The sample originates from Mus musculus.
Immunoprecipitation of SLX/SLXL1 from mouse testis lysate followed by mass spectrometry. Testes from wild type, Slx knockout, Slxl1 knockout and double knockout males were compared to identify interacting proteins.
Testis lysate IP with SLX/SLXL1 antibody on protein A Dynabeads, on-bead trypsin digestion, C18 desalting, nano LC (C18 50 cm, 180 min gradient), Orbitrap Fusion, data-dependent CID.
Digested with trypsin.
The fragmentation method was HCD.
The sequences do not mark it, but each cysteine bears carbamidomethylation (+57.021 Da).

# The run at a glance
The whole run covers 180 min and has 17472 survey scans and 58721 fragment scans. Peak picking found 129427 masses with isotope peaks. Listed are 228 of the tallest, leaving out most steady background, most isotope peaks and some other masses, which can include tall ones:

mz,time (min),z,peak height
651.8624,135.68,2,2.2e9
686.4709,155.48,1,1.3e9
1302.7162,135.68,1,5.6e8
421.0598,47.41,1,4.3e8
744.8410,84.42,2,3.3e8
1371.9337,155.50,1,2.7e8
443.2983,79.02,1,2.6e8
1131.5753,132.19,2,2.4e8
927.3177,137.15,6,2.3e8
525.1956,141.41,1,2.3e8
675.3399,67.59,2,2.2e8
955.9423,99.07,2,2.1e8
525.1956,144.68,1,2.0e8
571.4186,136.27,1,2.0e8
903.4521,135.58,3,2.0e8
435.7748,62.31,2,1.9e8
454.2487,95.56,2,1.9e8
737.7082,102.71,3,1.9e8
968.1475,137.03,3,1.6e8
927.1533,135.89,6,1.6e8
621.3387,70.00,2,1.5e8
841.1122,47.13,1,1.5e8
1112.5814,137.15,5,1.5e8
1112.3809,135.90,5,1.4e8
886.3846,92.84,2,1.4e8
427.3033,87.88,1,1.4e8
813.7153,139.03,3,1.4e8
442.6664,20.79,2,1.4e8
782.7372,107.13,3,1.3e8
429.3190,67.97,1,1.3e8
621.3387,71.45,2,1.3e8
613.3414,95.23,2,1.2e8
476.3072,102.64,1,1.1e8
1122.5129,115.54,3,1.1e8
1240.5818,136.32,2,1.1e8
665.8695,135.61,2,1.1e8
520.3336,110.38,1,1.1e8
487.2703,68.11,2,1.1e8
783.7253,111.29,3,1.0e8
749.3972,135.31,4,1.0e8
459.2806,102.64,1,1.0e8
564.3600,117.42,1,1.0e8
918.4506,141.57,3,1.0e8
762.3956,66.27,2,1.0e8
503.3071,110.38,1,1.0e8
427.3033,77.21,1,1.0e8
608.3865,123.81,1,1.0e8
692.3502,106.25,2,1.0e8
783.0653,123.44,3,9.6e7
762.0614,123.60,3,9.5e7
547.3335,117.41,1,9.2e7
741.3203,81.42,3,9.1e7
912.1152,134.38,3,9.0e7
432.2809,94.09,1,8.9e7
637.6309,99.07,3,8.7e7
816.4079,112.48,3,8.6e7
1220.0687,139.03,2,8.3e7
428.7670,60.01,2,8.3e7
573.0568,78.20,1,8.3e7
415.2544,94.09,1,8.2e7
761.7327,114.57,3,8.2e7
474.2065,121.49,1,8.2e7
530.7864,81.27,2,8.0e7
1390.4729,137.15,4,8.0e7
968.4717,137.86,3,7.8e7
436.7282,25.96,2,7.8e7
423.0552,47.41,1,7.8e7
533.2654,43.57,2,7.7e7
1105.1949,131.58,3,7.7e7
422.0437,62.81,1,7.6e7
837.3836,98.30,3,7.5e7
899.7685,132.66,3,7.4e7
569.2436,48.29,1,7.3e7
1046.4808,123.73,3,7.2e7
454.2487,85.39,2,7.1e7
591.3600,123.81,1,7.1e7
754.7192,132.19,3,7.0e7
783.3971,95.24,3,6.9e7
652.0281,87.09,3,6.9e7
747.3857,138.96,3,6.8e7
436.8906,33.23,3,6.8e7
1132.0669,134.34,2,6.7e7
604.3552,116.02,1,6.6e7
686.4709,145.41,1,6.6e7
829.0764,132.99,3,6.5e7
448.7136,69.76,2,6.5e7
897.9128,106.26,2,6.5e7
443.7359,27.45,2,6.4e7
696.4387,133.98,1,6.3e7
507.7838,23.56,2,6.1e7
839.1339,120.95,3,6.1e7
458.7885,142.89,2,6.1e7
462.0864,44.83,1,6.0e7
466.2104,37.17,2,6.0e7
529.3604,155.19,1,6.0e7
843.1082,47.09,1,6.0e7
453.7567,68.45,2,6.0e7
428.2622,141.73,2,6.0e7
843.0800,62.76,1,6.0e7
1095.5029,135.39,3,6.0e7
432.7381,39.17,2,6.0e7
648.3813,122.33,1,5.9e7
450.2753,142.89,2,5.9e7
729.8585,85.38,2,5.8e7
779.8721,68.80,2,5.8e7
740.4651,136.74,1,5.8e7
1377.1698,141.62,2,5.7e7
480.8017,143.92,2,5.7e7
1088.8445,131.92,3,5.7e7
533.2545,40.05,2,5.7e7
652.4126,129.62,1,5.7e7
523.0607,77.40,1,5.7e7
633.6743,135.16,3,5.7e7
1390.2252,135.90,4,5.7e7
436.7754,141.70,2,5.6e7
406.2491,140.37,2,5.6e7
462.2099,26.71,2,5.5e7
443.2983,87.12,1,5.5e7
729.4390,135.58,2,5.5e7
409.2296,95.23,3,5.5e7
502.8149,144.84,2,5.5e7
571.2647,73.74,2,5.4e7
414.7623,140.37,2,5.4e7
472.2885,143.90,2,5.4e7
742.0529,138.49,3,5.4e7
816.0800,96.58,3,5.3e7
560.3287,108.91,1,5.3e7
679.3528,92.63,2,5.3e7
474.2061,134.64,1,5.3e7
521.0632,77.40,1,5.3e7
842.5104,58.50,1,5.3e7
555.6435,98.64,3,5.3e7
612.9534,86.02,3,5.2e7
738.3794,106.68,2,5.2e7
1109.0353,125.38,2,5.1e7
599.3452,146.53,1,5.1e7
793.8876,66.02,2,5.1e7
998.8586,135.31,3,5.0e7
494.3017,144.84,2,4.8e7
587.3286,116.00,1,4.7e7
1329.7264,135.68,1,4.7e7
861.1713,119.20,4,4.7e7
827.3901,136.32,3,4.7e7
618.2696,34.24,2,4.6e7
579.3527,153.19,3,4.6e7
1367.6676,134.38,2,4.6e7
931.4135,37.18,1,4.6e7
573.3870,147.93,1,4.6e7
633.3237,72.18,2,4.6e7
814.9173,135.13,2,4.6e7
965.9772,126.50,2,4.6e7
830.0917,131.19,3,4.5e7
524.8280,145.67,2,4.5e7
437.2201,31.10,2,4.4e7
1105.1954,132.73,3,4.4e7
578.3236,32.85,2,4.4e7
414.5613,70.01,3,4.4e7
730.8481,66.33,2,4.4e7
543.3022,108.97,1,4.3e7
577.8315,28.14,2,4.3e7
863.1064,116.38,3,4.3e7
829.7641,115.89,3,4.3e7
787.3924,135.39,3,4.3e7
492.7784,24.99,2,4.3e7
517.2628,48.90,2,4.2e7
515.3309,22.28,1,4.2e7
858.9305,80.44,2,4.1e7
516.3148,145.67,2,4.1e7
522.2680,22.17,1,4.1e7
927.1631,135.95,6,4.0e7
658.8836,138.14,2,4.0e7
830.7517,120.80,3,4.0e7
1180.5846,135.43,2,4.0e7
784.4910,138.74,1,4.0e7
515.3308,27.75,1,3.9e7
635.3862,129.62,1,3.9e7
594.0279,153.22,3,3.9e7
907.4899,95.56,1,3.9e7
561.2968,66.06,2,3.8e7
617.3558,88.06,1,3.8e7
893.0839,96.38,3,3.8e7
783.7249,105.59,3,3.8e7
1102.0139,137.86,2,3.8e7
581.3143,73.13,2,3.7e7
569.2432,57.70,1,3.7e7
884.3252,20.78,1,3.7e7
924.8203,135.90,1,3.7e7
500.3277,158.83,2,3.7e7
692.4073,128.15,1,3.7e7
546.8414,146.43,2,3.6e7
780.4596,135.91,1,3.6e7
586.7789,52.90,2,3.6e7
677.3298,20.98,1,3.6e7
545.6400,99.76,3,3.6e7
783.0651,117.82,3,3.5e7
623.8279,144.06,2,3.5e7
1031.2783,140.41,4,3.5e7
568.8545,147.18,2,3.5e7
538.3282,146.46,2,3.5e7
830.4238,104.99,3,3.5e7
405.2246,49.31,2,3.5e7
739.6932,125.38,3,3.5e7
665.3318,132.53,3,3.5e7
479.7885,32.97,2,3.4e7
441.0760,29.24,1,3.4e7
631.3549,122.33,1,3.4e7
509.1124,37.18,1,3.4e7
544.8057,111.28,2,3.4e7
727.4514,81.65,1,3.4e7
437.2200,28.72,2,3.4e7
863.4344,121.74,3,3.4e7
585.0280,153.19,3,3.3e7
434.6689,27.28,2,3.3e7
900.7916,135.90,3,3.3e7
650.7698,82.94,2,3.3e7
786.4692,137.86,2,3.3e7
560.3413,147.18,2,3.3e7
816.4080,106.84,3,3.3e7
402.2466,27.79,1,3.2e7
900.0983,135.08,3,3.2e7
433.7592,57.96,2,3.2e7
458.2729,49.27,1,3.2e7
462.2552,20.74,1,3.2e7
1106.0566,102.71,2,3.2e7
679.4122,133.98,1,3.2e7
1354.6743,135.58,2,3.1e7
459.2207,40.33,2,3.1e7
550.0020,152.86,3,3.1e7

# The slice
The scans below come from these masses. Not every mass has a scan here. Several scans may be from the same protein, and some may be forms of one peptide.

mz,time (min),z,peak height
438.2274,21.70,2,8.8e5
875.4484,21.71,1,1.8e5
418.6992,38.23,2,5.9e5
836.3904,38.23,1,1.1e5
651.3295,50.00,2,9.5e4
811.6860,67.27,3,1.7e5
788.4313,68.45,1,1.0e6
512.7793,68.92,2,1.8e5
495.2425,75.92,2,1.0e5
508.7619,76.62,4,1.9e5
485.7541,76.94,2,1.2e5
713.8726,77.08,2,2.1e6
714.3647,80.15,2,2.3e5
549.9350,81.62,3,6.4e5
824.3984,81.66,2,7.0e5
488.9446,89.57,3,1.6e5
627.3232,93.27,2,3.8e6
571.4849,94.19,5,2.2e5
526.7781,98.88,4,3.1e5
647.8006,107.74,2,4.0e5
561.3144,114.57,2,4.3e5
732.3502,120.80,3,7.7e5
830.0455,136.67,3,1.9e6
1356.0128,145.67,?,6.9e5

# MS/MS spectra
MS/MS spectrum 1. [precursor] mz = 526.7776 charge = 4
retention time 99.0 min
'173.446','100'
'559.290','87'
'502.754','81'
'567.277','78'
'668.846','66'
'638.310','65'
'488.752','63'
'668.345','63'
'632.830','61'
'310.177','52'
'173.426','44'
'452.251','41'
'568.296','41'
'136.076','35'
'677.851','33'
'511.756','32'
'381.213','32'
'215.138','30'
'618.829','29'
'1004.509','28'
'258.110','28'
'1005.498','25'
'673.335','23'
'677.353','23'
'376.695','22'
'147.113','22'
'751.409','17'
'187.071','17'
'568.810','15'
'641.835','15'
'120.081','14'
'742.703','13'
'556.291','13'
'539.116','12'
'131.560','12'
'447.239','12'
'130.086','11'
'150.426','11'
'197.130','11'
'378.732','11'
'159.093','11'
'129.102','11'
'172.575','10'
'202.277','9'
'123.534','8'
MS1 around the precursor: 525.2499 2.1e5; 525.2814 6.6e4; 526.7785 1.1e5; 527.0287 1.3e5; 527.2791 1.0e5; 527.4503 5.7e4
Possible peptides:
1. ELYERPPHLFAIADAAYK	firm, 99%
From: Unconventional myosin-Id (Myo1d, Q5SYD0)
Assignments: y1 at 147.113, y2 at 310.177, y3 at 381.213, y4 at 452.251, y5 at 567.277, y6 at 638.310, y7 at 751.409, b8^2 at 511.756, b9^2 at 568.296, b10^2 at 641.835, b11^2 at 677.353, y1-H2O at 129.102, y1-NH3 at 130.086, b5-H2O at 673.335, b8-H2O at 1004.509, b8-H2O^2 at 502.754, b9-H2O^2 at 559.290, b10-H2O^2 at 632.830, b11-H2O^2 at 668.345, b11-NH3^2 at 668.846, a2 at 215.138, int AD at 187.071, int ADA at 258.110, immonium F at 120.081, immonium Y at 136.076, b11^2 isotope at 677.851

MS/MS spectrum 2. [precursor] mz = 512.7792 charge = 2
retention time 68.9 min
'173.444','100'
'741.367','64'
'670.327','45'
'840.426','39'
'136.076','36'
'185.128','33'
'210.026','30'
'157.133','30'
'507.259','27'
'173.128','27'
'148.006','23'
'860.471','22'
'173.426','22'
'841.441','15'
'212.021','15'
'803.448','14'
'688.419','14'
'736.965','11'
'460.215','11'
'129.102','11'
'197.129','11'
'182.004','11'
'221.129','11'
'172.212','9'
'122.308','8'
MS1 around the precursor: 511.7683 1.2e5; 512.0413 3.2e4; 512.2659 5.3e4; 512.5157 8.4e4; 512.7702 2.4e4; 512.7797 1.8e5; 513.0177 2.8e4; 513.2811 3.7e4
Possible peptides:
1. LAVAYSCLK	firm, 99%
From: Dynein axonemal intermediate chain 2 (Dnai2, A2AC93)
Assignments: y4 at 507.259, y5 at 670.327, y6 at 741.367, y7 at 840.426, b2 at 185.128, y1-H2O at 129.102, a2 at 157.133, immonium Y at 136.076

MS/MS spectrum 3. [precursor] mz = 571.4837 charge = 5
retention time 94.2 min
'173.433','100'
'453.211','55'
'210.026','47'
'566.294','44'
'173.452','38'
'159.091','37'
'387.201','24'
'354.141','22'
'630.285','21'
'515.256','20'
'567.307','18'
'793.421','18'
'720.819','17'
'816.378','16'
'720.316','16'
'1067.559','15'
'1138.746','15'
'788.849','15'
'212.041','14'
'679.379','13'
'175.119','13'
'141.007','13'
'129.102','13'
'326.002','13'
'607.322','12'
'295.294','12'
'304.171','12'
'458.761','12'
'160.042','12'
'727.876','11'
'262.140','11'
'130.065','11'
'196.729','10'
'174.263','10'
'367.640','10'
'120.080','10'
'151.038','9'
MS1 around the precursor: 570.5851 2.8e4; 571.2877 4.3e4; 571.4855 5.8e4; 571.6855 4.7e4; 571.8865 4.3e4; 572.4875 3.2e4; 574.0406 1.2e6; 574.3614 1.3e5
Possible peptides:
1. DTHVIINLWALHHDKNEWDQPDR selected as M+1	firm, 99%
From: Steroid 17-alpha-hydroxylase/17,20 lyase (Cyp17a1, P27786)
Assignments: y1 at 175.119, y3 at 387.201, y4 at 515.256, y5 at 630.285, y11^2 at 720.316, y12^2 at 788.849, b3 at 354.141, b4 at 453.211, b5 at 566.294, b6 at 679.379, b7 at 793.421, immonium W at 159.091, y11^2 isotope at 720.819

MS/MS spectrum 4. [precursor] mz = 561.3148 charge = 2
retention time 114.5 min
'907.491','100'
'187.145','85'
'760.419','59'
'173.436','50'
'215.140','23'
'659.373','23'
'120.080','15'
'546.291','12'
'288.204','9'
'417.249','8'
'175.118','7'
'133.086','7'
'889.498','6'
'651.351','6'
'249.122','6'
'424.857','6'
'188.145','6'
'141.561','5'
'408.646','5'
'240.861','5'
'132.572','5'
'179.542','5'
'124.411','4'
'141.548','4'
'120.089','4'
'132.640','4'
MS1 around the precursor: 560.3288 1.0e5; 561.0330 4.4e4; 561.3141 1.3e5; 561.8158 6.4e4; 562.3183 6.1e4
Possible peptides:
1. TLFTLEELR	firm, 99%
From: Unconventional myosin-Id (Myo1d, Q5SYD0)
Assignments: y1 at 175.118, y2 at 288.204, y3 at 417.249, y4 at 546.291, y5 at 659.373, y6 at 760.419, y7 at 907.491, b2 at 215.140, a2 at 187.145, int FT at 249.122, immonium F at 120.080, a2 isotope at 188.145

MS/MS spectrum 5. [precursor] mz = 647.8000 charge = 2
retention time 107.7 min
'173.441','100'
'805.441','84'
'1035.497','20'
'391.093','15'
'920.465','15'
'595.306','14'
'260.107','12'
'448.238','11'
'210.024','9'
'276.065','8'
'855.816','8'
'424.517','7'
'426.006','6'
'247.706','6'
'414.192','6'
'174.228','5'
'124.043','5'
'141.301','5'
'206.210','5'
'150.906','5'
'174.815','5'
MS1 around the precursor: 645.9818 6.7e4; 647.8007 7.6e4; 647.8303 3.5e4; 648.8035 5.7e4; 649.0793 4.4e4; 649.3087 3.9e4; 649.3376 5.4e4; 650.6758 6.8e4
Possible peptides:
1. VCDDPLFCLR	firm, 99%
From: Dynein axonemal intermediate chain 2 (Dnai2, A2AC93)
Assignments: y3 at 448.238, y4 at 595.306, y6 at 805.441, y7 at 920.465, y8 at 1035.497, b2 at 260.107, int CD at 276.065, int CDD at 391.093

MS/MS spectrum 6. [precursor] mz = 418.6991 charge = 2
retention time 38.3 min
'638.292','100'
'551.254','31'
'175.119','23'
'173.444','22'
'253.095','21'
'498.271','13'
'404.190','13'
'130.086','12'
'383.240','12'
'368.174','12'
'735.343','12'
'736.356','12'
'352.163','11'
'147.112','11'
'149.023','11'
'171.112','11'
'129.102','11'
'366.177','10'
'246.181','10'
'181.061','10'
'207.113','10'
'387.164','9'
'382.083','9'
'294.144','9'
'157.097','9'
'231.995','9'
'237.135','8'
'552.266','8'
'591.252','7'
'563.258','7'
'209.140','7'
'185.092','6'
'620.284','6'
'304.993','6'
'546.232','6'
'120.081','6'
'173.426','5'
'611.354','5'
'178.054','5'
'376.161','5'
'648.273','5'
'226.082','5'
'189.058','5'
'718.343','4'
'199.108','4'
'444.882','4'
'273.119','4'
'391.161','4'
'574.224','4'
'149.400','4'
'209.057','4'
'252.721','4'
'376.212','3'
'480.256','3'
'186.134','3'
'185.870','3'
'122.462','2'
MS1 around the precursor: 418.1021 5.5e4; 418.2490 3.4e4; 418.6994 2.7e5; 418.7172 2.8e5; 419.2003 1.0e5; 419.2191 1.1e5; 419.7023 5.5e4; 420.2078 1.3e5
Possible peptides:
1. TPSFNDR	firm, 99%
From: Steroid 17-alpha-hydroxylase/17,20 lyase (Cyp17a1, P27786)
Assignments: y1 at 175.119, y3 at 404.190, y4 at 551.254, y5 at 638.292, y6 at 735.343, y6^2 at 368.174, b2 at 199.108, y2-NH3 at 273.119, y3-NH3 at 387.164, y5-H2O at 620.284, a2 at 171.112, int PS-CO at 157.097, int PS at 185.092, immonium F at 120.081

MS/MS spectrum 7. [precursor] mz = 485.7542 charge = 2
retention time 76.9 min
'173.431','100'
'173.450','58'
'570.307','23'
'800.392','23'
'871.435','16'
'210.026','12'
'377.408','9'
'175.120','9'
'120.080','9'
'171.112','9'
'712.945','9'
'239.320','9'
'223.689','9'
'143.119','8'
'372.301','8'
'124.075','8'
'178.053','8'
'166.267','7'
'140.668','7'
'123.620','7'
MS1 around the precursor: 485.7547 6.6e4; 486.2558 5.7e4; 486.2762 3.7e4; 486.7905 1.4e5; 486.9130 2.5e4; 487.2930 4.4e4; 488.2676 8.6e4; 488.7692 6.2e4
Possible peptides:
1. VATEFTFR	firm, 99%
From: Tektin-2 (Tekt2, Q922G7)
Assignments: y1 at 175.120, y4 at 570.307, y6 at 800.392, y7 at 871.435, b2 at 171.112, a2 at 143.119, immonium F at 120.080

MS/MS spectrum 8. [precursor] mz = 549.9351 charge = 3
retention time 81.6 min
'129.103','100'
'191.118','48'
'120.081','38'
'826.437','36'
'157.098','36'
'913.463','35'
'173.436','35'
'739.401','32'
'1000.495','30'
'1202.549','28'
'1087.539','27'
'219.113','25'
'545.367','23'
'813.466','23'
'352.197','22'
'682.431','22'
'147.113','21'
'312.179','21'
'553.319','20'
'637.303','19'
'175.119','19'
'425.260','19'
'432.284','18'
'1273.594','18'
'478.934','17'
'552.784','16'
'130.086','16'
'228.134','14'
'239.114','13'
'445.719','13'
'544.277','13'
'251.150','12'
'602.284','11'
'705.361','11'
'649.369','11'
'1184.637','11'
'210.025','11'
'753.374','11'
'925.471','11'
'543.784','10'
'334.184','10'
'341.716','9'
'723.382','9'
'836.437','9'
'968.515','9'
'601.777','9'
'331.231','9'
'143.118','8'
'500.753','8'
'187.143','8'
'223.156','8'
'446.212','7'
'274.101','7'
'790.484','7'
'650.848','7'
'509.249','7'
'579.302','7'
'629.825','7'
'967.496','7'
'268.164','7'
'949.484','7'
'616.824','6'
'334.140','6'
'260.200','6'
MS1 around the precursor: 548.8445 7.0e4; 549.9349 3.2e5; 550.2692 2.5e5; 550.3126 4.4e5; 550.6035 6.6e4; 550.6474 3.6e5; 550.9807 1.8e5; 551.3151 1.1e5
Possible peptides:
1. GVAFADSSSSWQLHR	firm, 99%
From: Steroid 17-alpha-hydroxylase/17,20 lyase (Cyp17a1, P27786)
Assignments: y1 at 175.119, y2 at 312.179, y3 at 425.260, y4 at 553.319, y5 at 739.401, y6 at 826.437, y7 at 913.463, y8 at 1000.495, y8^2 at 500.753, y9 at 1087.539, y9^2 at 544.277, y10 at 1202.549, y10^2 at 601.777, y11 at 1273.594, y11^2 at 637.303, b2 at 157.098, b3 at 228.134, a2 at 129.103, int AF-CO at 191.118, int AF at 219.113, int LH-CO at 223.156, int LH at 251.150, int FAD at 334.140, immonium F at 120.081

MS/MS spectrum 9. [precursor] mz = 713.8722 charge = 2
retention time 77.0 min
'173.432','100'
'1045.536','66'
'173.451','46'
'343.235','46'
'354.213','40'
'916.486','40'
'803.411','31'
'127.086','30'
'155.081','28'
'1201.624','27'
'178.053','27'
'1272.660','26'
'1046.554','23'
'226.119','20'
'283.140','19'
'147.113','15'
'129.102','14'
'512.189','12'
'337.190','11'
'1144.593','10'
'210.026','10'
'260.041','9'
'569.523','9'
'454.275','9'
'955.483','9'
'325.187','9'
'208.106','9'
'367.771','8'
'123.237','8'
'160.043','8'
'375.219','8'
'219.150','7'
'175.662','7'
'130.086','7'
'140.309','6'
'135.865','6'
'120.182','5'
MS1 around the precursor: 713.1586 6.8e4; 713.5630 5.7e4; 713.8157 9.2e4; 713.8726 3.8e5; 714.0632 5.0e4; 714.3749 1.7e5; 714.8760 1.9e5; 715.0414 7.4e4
Possible peptides:
1. GPAGVELNSMQPVK	firm, 99%
From: Solute carrier family 2, facilitated glucose transporter member 3 (Slc2a3, P32037)
Assignments: y1 at 147.113, y3 at 343.235, y7 at 803.411, y8 at 916.486, y9 at 1045.536, y10 at 1144.593, y11 at 1201.624, y12 at 1272.660, b2 at 155.081, b3 at 226.119, b4 at 283.140, y1-H2O at 129.102, y1-NH3 at 130.086, b3-H2O at 208.106, a2 at 127.086, int QPV at 325.187

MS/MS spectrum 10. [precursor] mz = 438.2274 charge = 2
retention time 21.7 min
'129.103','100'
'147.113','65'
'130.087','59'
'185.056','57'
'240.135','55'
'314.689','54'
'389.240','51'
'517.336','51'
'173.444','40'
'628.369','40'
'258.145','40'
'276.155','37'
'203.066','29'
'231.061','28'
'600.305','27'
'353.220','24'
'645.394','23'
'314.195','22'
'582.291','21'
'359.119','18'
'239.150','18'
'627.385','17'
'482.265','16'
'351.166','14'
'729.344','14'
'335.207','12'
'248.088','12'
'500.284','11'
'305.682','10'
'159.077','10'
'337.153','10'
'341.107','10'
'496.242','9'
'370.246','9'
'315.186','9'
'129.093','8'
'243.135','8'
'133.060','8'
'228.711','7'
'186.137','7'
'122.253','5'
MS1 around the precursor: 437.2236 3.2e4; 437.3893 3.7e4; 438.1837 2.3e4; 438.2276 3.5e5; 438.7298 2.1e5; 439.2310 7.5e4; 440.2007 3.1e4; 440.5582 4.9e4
Possible peptides:
1. DDQKLEK	firm, 99%
From: Steroid 17-alpha-hydroxylase/17,20 lyase (Cyp17a1, P27786)
Assignments: y1 at 147.113, y2 at 276.155, y3 at 389.240, y4 at 517.336, y5 at 645.394, b2 at 231.061, b3 at 359.119, b5 at 600.305, b6 at 729.344, y1-H2O at 129.103, y1-NH3 at 130.087, y2-H2O at 258.145, y5-H2O at 627.385, y5-NH3 at 628.369, y5-H2O^2 at 314.195, y5-NH3^2 at 314.689, b3-H2O at 341.107, b5-H2O at 582.291, a2 at 203.066, int LE at 243.135, int QKL at 370.246

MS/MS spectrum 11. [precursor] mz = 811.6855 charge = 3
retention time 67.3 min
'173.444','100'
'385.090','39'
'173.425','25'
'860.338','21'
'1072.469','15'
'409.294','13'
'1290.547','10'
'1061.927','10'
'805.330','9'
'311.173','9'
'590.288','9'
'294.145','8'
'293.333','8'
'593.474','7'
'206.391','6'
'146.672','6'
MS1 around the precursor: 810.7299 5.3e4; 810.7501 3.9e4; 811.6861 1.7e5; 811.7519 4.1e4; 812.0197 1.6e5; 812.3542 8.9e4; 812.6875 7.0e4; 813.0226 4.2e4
Possible peptides:
1. NPVDTGIQCSASMSEHEANTER	tentative, 60%
From: Dynein axonemal intermediate chain 2 (Dnai2, A2AC93), if the peptide is right
Assignments: y5 at 590.288, y11 at 1290.547, y19^2 at 1061.927, b3 at 311.173, b10 at 1072.469, y15-NH3^2 at 860.338, b3-NH3 at 294.145

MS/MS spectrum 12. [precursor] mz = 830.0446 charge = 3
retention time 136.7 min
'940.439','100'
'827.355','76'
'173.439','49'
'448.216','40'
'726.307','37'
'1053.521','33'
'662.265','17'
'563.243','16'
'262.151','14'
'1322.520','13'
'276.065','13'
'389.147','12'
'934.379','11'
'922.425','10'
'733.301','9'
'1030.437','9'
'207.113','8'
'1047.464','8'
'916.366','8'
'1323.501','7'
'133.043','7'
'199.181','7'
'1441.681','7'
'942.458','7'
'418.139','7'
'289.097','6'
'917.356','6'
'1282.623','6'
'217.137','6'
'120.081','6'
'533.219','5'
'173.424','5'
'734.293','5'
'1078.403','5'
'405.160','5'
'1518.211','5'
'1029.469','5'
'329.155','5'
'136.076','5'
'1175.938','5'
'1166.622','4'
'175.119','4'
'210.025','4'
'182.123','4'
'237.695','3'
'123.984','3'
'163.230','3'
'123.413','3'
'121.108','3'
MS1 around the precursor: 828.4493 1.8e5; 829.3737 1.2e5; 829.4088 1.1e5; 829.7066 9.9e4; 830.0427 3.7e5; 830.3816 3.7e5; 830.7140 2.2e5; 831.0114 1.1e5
Possible peptides:
1. MICQEANSLCDLILTYDGESR	firm, 99%
From: Steroid 17-alpha-hydroxylase/17,20 lyase (Cyp17a1, P27786)
Assignments: y1 at 175.119, y2 at 262.151, y4 at 448.216, y5 at 563.243, y6 at 726.307, y7 at 827.355, y8 at 940.439, y9 at 1053.521, b3 at 405.160, b4 at 533.219, b5 at 662.265, b6 at 733.301, b8 at 934.379, b9 at 1047.464, b11 at 1322.520, y8-H2O at 922.425, b8-H2O at 916.366, b8-NH3 at 917.356, b9-NH3 at 1030.437, a2 at 217.137, int CD at 276.065, int CQ at 289.097, int LCD at 389.147, int CQE at 418.139, immonium C(cam) at 133.043, immonium Y at 136.076

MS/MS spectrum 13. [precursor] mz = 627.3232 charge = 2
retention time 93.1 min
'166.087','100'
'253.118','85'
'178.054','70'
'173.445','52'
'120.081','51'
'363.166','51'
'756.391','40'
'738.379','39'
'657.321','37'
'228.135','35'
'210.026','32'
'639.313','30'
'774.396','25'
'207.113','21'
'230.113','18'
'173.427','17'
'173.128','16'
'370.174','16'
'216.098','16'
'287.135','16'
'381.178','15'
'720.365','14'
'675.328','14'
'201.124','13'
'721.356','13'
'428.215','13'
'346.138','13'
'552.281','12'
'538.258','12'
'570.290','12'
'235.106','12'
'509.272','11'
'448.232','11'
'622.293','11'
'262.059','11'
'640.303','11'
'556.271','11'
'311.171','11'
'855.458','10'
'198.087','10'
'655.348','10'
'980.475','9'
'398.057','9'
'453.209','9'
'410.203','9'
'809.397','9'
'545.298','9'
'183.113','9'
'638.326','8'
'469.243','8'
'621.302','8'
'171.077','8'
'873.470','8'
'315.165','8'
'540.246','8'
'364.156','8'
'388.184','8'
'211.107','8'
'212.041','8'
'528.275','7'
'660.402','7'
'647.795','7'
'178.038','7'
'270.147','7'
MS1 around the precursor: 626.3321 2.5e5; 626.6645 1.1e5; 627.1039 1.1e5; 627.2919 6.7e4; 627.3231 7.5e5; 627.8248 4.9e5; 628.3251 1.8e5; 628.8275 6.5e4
Possible peptides: unidentified

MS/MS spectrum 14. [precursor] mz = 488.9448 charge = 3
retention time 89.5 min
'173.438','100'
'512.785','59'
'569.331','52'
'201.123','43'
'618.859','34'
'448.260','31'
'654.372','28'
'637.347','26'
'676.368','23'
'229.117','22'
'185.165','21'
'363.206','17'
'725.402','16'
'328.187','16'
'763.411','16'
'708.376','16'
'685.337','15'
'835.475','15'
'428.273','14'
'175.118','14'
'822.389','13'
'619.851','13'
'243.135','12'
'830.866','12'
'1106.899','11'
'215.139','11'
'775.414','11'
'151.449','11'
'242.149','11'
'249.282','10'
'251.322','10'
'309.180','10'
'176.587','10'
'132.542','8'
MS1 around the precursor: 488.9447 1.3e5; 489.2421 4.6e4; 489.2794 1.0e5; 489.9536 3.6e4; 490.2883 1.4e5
Possible peptides:
1. LDVLEAVAPERPR	firm, 99%
From: Zinc finger MYND domain-containing protein 10 (Zmynd10, Q99ML0)
Assignments: y1 at 175.118, y3 at 428.273, y5 at 654.372, y6 at 725.402, y6^2 at 363.206, y8^2 at 448.260, y9^2 at 512.785, y10^2 at 569.331, y11^2 at 618.859, y12^2 at 676.368, b2 at 229.117, b3 at 328.187, y5-NH3 at 637.347, y6-NH3 at 708.376, a2 at 201.123, int LE-CO at 215.139, int AVA at 242.149, int LE at 243.135

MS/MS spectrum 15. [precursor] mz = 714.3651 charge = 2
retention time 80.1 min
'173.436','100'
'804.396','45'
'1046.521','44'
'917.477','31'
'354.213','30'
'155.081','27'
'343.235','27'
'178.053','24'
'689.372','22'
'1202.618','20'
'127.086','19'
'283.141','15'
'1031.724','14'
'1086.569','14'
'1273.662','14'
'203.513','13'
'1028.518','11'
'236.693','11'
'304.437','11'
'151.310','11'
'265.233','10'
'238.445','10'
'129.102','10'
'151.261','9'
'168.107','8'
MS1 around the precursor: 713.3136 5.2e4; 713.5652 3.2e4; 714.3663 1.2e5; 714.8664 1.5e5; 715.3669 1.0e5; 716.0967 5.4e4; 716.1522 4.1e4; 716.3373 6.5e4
Relative to scan 9, the neutral mass is about 0.99 Da heavier. Recurring here: that scan's b2, b4 and y3. Shifted by that mass: scan 9's y7 to 804.396, y8 to 917.477, y9 to 1046.521, y11 to 1202.618, y12 to 1273.662.
Possible peptides:
1. GPAGVELN(deam)SMQPVK	firm, 98%
From: Solute carrier family 2, facilitated glucose transporter member 3 (Slc2a3, P32037)
Assignments: y3 at 343.235, y6 at 689.372, y7 at 804.396, y8 at 917.477, y9 at 1046.521, y11 at 1202.618, y12 at 1273.662, b2 at 155.081, b4 at 283.141, y1-H2O at 129.102, y9-H2O at 1028.518, a2 at 127.086

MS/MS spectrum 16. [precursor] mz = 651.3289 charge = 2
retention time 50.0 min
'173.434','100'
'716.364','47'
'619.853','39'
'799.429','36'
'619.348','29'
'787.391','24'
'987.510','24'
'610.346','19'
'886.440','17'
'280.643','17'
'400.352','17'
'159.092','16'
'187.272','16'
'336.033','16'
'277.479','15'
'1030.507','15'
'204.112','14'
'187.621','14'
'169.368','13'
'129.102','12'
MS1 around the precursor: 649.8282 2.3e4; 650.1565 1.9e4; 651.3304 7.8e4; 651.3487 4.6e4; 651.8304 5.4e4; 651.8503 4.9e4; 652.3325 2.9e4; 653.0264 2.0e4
Possible peptides:
1. WQTVAPSEQQK	good, 90%
From: Zinc finger MYND domain-containing protein 10 (Zmynd10, Q99ML0)
Assignments: y6 at 716.364, y7 at 787.391, y9 at 987.510, y1-H2O at 129.102, immonium W at 159.092

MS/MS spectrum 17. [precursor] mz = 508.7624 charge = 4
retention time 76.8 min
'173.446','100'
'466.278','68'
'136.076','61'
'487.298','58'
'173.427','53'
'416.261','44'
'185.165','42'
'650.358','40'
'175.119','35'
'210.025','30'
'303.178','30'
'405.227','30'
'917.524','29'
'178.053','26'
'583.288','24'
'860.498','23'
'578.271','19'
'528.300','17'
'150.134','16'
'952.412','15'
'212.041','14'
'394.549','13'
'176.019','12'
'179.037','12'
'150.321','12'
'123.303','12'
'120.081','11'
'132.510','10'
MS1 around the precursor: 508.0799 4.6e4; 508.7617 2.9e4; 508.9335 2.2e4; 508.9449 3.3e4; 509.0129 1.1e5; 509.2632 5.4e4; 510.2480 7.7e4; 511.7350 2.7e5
Possible peptides:
1. IVCTFYGHHGPIYALQR	good, 90%
From: Dynein axonemal intermediate chain 2 (Dnai2, A2AC93)
Assignments: y1 at 175.119, y2 at 303.178, y3 at 416.261, y4 at 487.298, y5 at 650.358, y7 at 860.498, y8 at 917.524, a2 at 185.165, int HGPI at 405.227, immonium F at 120.081, immonium Y at 136.076

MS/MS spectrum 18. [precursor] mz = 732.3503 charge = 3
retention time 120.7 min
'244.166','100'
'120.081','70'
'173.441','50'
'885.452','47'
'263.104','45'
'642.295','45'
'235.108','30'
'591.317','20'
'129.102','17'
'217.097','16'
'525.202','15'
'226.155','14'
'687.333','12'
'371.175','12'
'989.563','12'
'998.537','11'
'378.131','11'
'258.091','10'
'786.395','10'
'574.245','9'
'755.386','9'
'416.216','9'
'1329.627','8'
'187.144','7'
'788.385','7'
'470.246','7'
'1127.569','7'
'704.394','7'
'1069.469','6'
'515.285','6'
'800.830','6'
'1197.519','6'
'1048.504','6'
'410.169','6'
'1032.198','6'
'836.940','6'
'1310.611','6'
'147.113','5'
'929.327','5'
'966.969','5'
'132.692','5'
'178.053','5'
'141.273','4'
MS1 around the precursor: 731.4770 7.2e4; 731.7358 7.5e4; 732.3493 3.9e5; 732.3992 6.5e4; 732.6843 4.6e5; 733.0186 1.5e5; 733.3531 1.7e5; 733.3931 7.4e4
Possible peptides:
1. FDFDVSDDKQLPCLVGDPK	firm, 99%
From: Steroid 17-alpha-hydroxylase/17,20 lyase (Cyp17a1, P27786)
Assignments: y1 at 147.113, y2 at 244.166, y4 at 416.216, y5 at 515.285, y7 at 788.385, y8 at 885.452, y9 at 998.537, y14^2 at 786.395, y17^2 at 966.969, b2 at 263.104, b3 at 410.169, b4 at 525.202, b9 at 1069.469, b10 at 1197.519, b11 at 1310.611, y1-H2O at 129.102, y2-H2O at 226.155, a2 at 235.108, int PC at 258.091, int LPC at 371.175, int DFD at 378.131, int PCLV at 470.246, int PCLVGD at 642.295, immonium F at 120.081

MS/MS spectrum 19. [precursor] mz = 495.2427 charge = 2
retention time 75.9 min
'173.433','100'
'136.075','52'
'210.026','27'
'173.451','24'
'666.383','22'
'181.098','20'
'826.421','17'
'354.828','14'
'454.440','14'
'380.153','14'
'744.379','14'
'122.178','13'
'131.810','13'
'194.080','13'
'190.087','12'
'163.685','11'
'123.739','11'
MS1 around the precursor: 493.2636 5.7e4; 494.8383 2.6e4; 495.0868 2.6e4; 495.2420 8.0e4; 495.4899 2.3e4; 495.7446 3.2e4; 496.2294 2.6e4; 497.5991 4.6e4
Possible peptides:
1. YCLTSFAK	good, 90%
From: Zinc finger MYND domain-containing protein 10 (Zmynd10, Q99ML0)
Assignments: y6 at 666.383, y7 at 826.421, immonium Y at 136.075

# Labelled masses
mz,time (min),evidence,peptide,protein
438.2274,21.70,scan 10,DDQKLEK,Cyp17a1
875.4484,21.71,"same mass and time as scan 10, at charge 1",DDQKLEK,Cyp17a1
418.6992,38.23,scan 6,TPSFNDR,Cyp17a1
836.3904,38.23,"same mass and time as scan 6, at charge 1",TPSFNDR,Cyp17a1
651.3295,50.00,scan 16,WQTVAPSEQQK,Zmynd10
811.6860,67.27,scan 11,NPVDTGIQCSASMSEHEANTER (uncertain),"Dnai2, if the peptide is right"
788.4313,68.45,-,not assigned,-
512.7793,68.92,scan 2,LAVAYSCLK,Dnai2
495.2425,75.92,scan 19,YCLTSFAK,Zmynd10
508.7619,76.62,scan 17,IVCTFYGHHGPIYALQR,Dnai2
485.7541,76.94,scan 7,VATEFTFR,Tekt2
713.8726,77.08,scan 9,GPAGVELNSMQPVK,Slc2a3
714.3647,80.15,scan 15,GPAGVELN(deam)SMQPVK,Slc2a3
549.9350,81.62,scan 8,GVAFADSSSSWQLHR,Cyp17a1
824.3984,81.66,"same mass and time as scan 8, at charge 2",GVAFADSSSSWQLHR,Cyp17a1
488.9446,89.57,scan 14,LDVLEAVAPERPR,Zmynd10
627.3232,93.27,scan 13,not assigned,-
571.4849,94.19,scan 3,DTHVIINLWALHHDKNEWDQPDR selected as M+1,Cyp17a1
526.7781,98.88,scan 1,ELYERPPHLFAIADAAYK,Myo1d
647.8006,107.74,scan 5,VCDDPLFCLR,Dnai2
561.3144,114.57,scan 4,TLFTLEELR,Myo1d
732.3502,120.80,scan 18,FDFDVSDDKQLPCLVGDPK,Cyp17a1
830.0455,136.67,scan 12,MICQEANSLCDLILTYDGESR,Cyp17a1
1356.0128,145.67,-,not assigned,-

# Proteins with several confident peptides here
- Scans 1 and 4: 2 peptides of Unconventional myosin-Id (Myo1d, Q5SYD0). These scans cover residues 70-87 and 686-694 of its 1006 residues.
- Scans 2, 5 and 17: 3 peptides of Dynein axonemal intermediate chain 2 (Dnai2, A2AC93). These scans cover residues 178-186, 356-372 and 450-459 of its 623 residues. Scan 11 may belong here too.
- Scans 3, 6, 8, 10, 12 and 18: 6 peptides of Steroid 17-alpha-hydroxylase/17,20 lyase (Cyp17a1, P27786). These scans cover residues 111-125, 137-164, 340-346, 388-410 and 462-480 of its 507 residues.
- Scans 14, 16 and 19: 3 peptides of Zinc finger MYND domain-containing protein 10 (Zmynd10, Q99ML0). These scans cover residues 244-254, 279-286 and 381-393 of its 440 residues.